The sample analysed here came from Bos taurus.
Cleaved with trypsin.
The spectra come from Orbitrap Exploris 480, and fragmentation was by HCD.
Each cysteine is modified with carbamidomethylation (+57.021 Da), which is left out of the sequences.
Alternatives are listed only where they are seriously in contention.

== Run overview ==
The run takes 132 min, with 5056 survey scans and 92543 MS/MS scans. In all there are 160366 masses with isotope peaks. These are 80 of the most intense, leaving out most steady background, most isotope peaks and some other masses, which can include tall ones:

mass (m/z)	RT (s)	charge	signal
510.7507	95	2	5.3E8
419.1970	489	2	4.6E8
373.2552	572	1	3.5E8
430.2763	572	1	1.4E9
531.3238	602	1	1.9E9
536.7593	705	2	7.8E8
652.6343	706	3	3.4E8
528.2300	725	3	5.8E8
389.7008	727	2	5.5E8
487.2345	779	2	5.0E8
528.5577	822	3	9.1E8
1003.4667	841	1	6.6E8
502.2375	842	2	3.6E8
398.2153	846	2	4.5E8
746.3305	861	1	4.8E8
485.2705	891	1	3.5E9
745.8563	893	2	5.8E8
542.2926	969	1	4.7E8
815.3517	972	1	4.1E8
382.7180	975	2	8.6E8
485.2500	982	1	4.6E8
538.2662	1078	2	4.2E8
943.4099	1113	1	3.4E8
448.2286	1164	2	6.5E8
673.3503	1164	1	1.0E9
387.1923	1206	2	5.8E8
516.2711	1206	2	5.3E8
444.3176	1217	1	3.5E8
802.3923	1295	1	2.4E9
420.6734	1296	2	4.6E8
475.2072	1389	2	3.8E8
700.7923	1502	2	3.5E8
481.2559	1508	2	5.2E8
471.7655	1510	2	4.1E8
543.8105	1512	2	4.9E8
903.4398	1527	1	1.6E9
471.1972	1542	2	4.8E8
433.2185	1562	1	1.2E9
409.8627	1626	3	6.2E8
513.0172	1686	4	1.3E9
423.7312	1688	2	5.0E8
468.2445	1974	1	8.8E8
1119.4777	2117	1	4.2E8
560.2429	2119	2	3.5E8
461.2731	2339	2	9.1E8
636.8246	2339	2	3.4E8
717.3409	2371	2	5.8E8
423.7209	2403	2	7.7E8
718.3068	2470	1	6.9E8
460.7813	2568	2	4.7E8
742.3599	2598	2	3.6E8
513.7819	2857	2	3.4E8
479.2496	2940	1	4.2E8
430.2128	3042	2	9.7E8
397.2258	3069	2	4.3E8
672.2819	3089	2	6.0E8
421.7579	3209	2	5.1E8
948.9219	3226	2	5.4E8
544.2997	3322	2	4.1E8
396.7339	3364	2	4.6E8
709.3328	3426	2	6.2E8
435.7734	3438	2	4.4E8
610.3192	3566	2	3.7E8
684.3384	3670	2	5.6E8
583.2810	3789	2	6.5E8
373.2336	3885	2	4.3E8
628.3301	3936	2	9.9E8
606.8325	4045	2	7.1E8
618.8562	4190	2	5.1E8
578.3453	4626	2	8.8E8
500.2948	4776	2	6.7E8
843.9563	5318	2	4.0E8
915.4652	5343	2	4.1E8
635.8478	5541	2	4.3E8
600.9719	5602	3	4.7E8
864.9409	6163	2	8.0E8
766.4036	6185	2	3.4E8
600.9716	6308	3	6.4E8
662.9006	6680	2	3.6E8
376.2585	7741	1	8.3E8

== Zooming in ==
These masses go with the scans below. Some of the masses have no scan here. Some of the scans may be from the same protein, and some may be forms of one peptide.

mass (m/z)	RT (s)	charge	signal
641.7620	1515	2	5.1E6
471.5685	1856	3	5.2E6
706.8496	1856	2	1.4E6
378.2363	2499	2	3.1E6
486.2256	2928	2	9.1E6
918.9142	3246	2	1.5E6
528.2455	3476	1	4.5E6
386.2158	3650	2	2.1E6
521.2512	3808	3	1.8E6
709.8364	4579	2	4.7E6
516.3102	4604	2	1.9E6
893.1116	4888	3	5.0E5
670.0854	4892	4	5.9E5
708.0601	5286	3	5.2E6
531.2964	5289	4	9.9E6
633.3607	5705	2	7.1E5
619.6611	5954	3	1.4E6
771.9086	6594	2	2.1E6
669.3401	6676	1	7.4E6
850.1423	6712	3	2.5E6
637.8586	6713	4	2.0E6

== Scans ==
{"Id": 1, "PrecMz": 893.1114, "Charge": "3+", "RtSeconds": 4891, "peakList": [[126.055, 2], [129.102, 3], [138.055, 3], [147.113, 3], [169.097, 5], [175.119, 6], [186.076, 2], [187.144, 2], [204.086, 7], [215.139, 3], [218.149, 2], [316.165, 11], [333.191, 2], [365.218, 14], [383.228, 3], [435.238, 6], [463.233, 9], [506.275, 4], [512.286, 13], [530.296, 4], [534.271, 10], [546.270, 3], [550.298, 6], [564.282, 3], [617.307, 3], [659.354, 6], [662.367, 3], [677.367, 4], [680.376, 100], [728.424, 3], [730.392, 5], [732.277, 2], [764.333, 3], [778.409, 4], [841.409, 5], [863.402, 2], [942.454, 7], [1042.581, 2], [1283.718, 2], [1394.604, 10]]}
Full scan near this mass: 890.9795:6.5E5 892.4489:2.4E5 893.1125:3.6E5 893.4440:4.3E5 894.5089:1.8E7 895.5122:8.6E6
Matches:
- IHHGALVLSNLQPSDTMVTQCEAR (confidence 0.90)
From: Neural cell adhesion molecule L1 (L1CAM, A0A3Q1MLS9)
Ions assigned:
175.119	y1
728.424	b7
764.333	y6
863.402	y7
1042.581	b10
1283.718	b12
1394.604	y12

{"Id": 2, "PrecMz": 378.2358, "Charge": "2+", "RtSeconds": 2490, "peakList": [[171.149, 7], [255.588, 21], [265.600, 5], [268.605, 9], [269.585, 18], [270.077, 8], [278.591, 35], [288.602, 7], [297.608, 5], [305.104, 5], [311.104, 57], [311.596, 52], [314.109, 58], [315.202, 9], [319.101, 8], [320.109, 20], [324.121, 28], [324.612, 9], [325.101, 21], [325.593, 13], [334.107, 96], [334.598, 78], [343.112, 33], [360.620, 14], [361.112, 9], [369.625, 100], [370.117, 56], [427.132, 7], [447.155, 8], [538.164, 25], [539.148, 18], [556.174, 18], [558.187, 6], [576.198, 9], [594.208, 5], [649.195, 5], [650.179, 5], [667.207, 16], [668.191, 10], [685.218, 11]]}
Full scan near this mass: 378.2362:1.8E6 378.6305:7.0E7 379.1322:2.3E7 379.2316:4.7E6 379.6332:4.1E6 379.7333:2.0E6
Matches: unassigned

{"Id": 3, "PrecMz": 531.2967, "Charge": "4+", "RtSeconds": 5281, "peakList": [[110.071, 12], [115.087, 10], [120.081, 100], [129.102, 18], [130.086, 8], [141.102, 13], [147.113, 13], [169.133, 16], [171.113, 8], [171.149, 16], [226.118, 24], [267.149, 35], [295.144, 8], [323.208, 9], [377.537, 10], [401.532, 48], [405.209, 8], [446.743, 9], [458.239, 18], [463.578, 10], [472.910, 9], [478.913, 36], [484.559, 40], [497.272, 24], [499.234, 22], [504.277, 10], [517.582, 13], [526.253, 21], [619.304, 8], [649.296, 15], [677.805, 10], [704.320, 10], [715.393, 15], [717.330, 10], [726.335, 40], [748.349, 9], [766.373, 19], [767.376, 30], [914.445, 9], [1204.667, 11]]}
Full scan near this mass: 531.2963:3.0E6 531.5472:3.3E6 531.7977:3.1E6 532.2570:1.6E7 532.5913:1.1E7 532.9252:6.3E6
Matches:
- VVGSPGPVPQLELSDHHLLK (confidence 0.60)
From: Neural cell adhesion molecule L1 (L1CAM, A0A3Q1MLS9), if the peptide is right
Ions assigned:
110.071	imm. H
129.102	y1-H2O
130.086	y1-NH3
147.113	y1
171.149	a2
497.272	b6
715.393	y12^2+
1204.667	y10

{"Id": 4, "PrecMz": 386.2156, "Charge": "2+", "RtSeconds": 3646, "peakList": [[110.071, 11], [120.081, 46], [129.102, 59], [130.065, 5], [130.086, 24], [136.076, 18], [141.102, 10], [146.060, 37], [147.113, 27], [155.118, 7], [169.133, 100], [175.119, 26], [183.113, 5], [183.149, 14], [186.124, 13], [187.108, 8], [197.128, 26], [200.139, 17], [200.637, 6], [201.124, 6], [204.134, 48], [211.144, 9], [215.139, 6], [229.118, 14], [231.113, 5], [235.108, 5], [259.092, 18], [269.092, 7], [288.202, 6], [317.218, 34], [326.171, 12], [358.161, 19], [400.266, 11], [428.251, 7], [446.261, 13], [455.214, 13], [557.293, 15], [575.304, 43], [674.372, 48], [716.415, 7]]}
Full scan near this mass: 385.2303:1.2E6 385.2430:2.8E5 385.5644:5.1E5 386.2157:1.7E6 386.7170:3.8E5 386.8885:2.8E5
Matches:
- PVEELGK (confidence 0.99)
From: Neural cell adhesion molecule L1 (L1CAM, A0A3Q1MLS9)
Ions assigned:
129.102	y1-H2O
130.086	y1-NH3
147.113	y1
169.133	a2
186.124	y2-H2O
187.108	y2-NH3
197.128	b2
201.124	internal VE-CO
204.134	y2
229.118	internal VE
259.092	internal EE
317.218	y3
326.171	b3
358.161	internal VEE
428.251	y4-H2O
446.261	y4
455.214	b4
557.293	y5-H2O
575.304	y5
674.372	y6

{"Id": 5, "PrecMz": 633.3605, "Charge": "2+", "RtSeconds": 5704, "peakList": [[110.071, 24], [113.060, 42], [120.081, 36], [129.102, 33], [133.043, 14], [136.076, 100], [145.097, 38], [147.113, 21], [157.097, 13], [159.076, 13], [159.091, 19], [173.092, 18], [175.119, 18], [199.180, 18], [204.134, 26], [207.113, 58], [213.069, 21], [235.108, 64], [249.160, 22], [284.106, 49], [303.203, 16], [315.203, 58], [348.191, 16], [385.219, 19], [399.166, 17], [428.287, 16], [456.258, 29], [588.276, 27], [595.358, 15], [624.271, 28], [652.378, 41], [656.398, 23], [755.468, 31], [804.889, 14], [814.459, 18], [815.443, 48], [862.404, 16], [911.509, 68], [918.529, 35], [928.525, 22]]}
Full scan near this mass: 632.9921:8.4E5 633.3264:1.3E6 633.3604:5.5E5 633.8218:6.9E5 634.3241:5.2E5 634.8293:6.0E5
Matches:
- AYIYVVELPAK (confidence 0.99)
From: Neural cell adhesion molecule L1 (L1CAM, A0A3Q1MLS9)
Ions assigned:
129.102	y1-H2O
136.076	imm. Y
147.113	y1
207.113	a2
235.108	b2
315.203	y3
348.191	b3
428.287	y4
656.398	y6
755.468	y7
918.529	y8

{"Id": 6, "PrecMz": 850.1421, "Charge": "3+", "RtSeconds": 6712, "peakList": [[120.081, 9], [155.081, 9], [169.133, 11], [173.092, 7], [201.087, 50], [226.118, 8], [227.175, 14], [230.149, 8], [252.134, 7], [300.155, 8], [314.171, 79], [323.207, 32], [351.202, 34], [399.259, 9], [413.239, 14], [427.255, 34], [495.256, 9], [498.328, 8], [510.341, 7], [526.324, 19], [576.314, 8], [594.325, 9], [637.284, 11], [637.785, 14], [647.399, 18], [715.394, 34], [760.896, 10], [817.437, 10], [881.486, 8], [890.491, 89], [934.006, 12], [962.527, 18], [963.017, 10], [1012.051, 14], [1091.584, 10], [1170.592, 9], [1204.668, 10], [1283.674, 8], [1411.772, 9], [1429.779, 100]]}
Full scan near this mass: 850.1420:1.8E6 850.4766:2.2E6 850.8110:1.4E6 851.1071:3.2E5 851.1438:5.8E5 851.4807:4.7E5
Matches:
- AELLVVGSPGPVPQLELSDHHLLK (confidence 0.99)
From: Neural cell adhesion molecule L1 (L1CAM, A0A3Q1MLS9)
Ions assigned:
155.081	internal PG
173.092	a2
201.087	b2
226.118	internal PQ
227.175	internal LL
252.134	internal PGP
314.171	b3
351.202	internal PGPV
399.259	a4
427.255	b4
498.328	a5
510.341	y4
526.324	b5
576.314	internal PGPVPQ
594.325	y10-NH3^2+
647.399	y5
715.394	y12^2+
881.486	y16-H2O^2+
890.491	y16^2+
934.006	y17^2+
1012.051	y19^2+
1091.584	y9
1204.668	y10
1411.772	y12-H2O
1429.779	y12

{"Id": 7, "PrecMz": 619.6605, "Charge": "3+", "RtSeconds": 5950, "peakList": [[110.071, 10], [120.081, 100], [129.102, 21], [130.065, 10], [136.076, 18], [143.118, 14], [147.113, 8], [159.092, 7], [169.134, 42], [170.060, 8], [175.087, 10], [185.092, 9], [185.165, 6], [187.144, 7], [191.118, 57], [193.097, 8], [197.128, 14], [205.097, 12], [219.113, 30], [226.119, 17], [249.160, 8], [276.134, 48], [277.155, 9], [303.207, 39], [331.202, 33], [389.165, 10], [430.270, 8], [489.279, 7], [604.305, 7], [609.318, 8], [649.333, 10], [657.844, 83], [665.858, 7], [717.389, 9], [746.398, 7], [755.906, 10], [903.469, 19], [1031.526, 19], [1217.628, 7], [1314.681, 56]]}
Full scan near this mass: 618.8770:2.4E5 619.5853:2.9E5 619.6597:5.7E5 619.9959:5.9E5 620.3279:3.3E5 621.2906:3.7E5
Matches:
- AFGAPVPSVQWLDREGK (confidence 0.99)
From: Neural cell adhesion molecule L1 (L1CAM, A0A3Q1MLS9)
Ions assigned:
120.081	imm. F
129.102	y1-H2O
147.113	y1
159.092	imm. W
169.134	internal PV-CO
185.092	internal PS
191.118	a2
197.128	internal PV
205.097	internal FG
219.113	b2
226.119	internal GAP
276.134	b3
489.279	y4
604.305	y5
609.318	y10^2+
649.333	y11-NH3^2+
657.844	y11^2+
717.389	y6
755.906	y13^2+
903.469	y7
1031.526	y8
1217.628	y10
1314.681	y11

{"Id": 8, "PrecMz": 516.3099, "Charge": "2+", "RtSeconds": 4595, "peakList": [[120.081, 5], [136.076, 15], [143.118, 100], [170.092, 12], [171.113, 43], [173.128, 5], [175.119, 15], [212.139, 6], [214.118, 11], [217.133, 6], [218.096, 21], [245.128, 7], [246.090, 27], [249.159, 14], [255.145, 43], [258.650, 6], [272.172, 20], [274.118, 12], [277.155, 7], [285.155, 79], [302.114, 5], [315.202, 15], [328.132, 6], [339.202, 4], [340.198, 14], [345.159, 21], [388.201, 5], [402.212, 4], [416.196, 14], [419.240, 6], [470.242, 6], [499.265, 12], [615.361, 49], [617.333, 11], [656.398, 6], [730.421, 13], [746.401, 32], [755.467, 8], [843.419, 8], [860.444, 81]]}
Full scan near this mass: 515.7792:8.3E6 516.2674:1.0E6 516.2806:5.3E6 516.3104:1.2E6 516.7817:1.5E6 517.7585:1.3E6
Matches:
- IYVVELPAK (confidence 0.45)
From: Neural cell adhesion molecule L1 (L1CAM, A0A3Q1MLS9), if the peptide is right
Ions assigned:
136.076	imm. Y
249.159	a2
277.155	b2
315.202	y3
656.398	y6
755.467	y7

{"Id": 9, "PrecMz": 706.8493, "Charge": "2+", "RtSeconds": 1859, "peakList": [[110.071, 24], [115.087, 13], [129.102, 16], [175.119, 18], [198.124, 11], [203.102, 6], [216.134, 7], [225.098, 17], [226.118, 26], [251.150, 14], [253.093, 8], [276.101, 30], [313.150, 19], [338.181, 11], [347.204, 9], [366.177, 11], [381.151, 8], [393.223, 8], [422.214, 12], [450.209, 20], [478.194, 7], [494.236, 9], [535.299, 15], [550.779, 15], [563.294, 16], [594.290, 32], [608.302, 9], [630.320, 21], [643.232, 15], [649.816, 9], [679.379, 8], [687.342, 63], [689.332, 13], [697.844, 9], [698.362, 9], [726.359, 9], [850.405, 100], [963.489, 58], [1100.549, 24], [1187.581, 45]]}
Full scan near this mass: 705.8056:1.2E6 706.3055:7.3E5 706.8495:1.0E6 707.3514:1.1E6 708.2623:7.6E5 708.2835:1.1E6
Matches:
- PQSHLYGPGETAR (confidence 0.99)
From: Neural cell adhesion molecule L1 (L1CAM, A0A3Q1MLS9)
Ions assigned:
110.071	imm. H
175.119	y1
198.124	a2
225.098	internal SH
226.118	b2
251.150	internal HL
313.150	b3
338.181	internal SHL
347.204	y3
422.214	a4
450.209	b4
535.299	a5
550.779	y10^2+
563.294	b5
594.290	y11^2+
630.320	y6
687.342	y7
697.844	p-H2O^2+
698.362	a6
726.359	b6
850.405	y8
963.489	y9
1100.549	y10
1187.581	y11

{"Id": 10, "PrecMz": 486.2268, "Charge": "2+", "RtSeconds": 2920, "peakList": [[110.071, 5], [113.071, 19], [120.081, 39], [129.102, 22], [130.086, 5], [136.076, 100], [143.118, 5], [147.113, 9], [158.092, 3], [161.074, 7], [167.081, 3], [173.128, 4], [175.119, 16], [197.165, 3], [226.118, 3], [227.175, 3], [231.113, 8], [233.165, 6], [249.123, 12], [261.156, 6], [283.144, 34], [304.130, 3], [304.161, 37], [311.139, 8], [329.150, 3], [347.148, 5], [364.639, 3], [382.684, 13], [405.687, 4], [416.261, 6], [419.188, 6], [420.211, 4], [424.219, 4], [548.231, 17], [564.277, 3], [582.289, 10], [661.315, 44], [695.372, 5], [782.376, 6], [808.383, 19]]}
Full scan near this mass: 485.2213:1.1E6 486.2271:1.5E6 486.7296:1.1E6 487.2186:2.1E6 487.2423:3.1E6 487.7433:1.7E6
Matches:
- YFIEDER (confidence 0.99)
From: Neural cell adhesion molecule L1 (L1CAM, A0A3Q1MLS9)
Ions assigned:
120.081	imm. F
136.076	imm. Y
158.092	y1-NH3
175.119	y1
283.144	a2
304.161	y2
311.139	b2
419.188	y3
424.219	b3
548.231	y4
661.315	y5
808.383	y6

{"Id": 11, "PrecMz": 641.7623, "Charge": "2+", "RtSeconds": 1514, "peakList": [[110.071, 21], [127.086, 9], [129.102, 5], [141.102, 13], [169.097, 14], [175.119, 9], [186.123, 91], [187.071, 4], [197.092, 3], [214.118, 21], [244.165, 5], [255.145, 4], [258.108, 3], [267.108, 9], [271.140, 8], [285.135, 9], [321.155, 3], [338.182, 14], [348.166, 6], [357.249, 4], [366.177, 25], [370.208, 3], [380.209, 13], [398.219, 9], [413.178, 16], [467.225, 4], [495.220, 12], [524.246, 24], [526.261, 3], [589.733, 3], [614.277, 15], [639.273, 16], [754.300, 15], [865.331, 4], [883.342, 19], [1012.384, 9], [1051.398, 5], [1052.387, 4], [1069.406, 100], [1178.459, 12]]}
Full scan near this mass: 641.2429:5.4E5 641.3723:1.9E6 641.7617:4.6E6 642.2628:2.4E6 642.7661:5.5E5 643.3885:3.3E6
Matches:
- NVGEEDDGEYR (confidence 0.99)
From: Neural cell adhesion molecule L1 (L1CAM, A0A3Q1MLS9)
Ions assigned:
175.119	y1
186.123	a2
187.071	internal GE
197.092	b2-NH3
214.118	b2
271.140	b3
321.155	y2-NH3
338.182	y2
467.225	y3
524.246	y4
639.273	y5
754.300	y6
865.331	y7-H2O
883.342	y7
1012.384	y8
1051.398	y9-H2O
1052.387	y9-NH3
1069.406	y9

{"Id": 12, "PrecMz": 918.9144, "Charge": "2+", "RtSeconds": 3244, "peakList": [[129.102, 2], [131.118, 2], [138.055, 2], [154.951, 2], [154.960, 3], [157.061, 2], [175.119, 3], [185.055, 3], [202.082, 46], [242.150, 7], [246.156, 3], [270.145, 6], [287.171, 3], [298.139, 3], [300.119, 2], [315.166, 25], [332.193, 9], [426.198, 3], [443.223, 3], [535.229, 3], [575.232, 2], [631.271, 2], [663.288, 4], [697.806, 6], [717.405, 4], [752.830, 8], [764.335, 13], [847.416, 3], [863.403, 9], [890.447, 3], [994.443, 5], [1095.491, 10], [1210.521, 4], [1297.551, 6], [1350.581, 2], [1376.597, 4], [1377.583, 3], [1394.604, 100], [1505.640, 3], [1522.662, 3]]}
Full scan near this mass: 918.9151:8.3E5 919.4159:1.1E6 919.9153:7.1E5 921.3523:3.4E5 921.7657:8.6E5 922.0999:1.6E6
Against scan 1, the neutral mass is about 840.50 Da lighter. Recurring here: scan 1's y1, y6, y7 and y12. Moved by the same mass: that scan's b10 to 202.082 (b2 here), b12 to 443.223 (b4 here).
Matches:
- SNLQPSDTMVTQCEAR (confidence 0.99)
From: Neural cell adhesion molecule L1 (L1CAM, A0A3Q1MLS9)
Ions assigned:
175.119	y1
185.055	b2-NH3
202.082	b2
242.150	internal LQ
246.156	y2
287.171	a3
298.139	b3-NH3
300.119	internal PSD
315.166	b3
426.198	b4-NH3
443.223	b4
535.229	y4
631.271	internal PSDTMV
663.288	y5
697.806	y12^2+
752.830	y13-H2O^2+
764.335	y6
863.403	y7
994.443	y8
1095.491	y9
1210.521	y10
1297.551	y11
1376.597	y12-H2O
1377.583	y12-NH3
1394.604	y12
1505.640	y13-NH3
1522.662	y13

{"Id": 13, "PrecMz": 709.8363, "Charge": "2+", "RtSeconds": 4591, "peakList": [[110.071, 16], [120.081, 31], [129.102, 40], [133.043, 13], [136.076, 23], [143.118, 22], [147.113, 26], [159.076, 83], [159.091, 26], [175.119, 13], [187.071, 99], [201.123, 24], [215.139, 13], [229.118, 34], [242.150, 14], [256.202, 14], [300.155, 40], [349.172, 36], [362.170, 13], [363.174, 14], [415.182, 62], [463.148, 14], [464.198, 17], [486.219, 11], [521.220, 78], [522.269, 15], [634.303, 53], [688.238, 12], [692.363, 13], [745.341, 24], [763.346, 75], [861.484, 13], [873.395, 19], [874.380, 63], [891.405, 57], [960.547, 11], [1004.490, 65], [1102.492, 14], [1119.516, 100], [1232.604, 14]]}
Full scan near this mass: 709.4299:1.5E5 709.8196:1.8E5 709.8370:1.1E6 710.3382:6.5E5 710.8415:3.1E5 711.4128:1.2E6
Matches:
- DALDLQELGDSDK (confidence 0.99)
From: Neural cell adhesion molecule L1 (L1CAM, A0A3Q1MLS9)
Ions assigned:
129.102	y1-H2O
147.113	y1
159.076	a2
187.071	b2
201.123	internal LD-CO
229.118	internal LD
242.150	internal LQ
300.155	b3
349.172	y3
415.182	b4
464.198	y4
486.219	internal DLQE
521.220	y5
634.303	y6
745.341	y7-H2O
763.346	y7
873.395	y8-H2O
874.380	y8-NH3
891.405	y8
1004.490	y9
1102.492	y10-NH3
1119.516	y10
1232.604	y11

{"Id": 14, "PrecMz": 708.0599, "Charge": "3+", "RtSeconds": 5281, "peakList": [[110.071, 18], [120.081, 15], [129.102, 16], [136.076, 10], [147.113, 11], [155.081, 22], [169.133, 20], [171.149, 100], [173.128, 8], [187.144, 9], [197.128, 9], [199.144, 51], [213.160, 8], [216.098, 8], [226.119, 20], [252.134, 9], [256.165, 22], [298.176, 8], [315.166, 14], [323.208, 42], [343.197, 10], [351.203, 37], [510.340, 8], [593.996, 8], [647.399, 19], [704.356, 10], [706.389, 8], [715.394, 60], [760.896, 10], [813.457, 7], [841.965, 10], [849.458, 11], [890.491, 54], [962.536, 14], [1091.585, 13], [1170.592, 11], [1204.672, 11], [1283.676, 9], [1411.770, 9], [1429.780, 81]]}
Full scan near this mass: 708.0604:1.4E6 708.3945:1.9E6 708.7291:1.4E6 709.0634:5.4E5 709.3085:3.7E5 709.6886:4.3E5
Against scan 6, the neutral mass is about 426.25 Da lighter. Shared peaks include that scan's y4, y5, y9, y10, y12, y12^2+ and y16^2+.
Matches:
- VVGSPGPVPQLELSDHHLLK (confidence 0.99)
From: Neural cell adhesion molecule L1 (L1CAM, A0A3Q1MLS9)
Ions assigned:
110.071	imm. H
129.102	y1-H2O
147.113	y1
155.081	internal PG
169.133	internal PV-CO
171.149	a2
187.144	y3^2+
197.128	internal PV
199.144	b2
226.119	internal PQ
252.134	internal PGP
256.165	b3
343.197	b4
351.203	internal PGPV
510.340	y4
647.399	y5
706.389	y12-H2O^2+
715.394	y12^2+
813.457	y14^2+
841.965	y15^2+
849.458	y7
890.491	y16^2+
962.536	y8
1091.585	y9
1204.672	y10
1411.770	y12-H2O
1429.780	y12

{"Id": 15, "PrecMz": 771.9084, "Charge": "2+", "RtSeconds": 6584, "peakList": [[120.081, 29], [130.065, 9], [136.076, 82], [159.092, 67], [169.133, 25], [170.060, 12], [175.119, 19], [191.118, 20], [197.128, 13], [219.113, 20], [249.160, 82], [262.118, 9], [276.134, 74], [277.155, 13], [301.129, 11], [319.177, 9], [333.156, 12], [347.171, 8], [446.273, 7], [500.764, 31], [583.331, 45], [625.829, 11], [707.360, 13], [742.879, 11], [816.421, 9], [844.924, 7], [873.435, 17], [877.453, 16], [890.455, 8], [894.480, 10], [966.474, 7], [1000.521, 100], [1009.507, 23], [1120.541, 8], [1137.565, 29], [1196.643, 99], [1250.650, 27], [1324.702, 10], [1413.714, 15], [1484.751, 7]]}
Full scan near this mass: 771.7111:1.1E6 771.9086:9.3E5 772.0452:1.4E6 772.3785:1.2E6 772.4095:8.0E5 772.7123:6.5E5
Against scan 7, the neutral mass is about 314.16 Da lighter. The peaks in common include scan 7's b2 and b3. Moved by the same mass, divided by the ion's charge: that scan's y4 to 175.119 (y1 here), y11 to 1000.521 (y8 here), y11^2+ to 500.764 (y8^2+ here).
Matches:
- AFGAPVPSVQWLDR (confidence 0.90)
From: Neural cell adhesion molecule L1 (L1CAM, A0A3Q1MLS9)
Ions assigned:
120.081	imm. F
159.092	imm. W
169.133	internal PV-CO
175.119	y1
191.118	a2
197.128	internal PV
219.113	b2
276.134	b3
319.177	a4
347.171	b4
500.764	y8^2+
625.829	y11-NH3^2+
1000.521	y8
1196.643	y10
1250.650	y11-NH3
1324.702	y12

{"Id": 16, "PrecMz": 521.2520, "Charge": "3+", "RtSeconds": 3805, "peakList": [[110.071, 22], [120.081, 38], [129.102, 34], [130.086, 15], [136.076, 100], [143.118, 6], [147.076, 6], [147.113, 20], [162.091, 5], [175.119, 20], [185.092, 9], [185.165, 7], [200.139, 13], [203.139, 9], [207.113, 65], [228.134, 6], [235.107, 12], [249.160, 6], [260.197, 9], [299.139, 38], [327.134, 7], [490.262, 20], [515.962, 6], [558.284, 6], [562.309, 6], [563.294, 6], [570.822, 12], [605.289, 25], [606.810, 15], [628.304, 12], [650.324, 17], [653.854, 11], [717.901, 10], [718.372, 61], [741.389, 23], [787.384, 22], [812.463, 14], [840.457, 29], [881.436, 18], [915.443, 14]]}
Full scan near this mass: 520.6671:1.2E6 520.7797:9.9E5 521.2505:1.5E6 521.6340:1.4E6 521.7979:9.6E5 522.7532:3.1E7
Matches:
- SFDPSLQHSTTWR (confidence 0.99)
From: Neural cell adhesion molecule L1 (L1CAM, A0A3Q1MLS9)
Ions assigned:
110.071	imm. H
120.081	imm. F
175.119	y1
207.113	a2
235.107	b2
558.284	y9^2+
563.294	y4
606.810	y10^2+
650.324	y5
787.384	y6
915.443	y7

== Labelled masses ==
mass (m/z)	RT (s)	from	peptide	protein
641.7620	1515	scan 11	NVGEEDDGEYR	L1CAM
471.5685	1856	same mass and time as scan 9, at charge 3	PQSHLYGPGETAR	L1CAM
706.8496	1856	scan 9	PQSHLYGPGETAR	L1CAM
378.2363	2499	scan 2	not assigned	-
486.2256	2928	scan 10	YFIEDER	L1CAM
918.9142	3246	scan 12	SNLQPSDTMVTQCEAR	L1CAM
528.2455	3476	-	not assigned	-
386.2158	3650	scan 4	PVEELGK	L1CAM
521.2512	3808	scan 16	SFDPSLQHSTTWR	L1CAM
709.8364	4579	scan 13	DALDLQELGDSDK	L1CAM
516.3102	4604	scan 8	IYVVELPAK (only a guess)	L1CAM, if the peptide is right
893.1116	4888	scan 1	IHHGALVLSNLQPSDTMVTQCEAR	L1CAM
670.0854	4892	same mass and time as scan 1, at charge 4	IHHGALVLSNLQPSDTMVTQCEAR	L1CAM
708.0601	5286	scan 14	VVGSPGPVPQLELSDHHLLK	L1CAM
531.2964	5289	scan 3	VVGSPGPVPQLELSDHHLLK (uncertain)	L1CAM, if the peptide is right
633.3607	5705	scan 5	AYIYVVELPAK	L1CAM
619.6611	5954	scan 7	AFGAPVPSVQWLDREGK	L1CAM
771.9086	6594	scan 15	AFGAPVPSVQWLDR	L1CAM
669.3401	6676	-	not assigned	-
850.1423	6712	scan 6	AELLVVGSPGPVPQLELSDHHLLK	L1CAM
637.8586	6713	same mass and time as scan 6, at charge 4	AELLVVGSPGPVPQLELSDHHLLK	L1CAM

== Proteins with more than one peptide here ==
- Scans 1, 4, 5, 6, 7, 9, 10, 11, 12, 13, 14, 15 and 16: 13 peptides of Neural cell adhesion molecule L1 (L1CAM, A0A3Q1MLS9). These scans cover residues 439-449, 477-489, 510-516, 522-545, 555-565, 588-604, 680-692, 694-713 and 742-765 of its 1391 residues. Scans 3 and 8 may belong here too.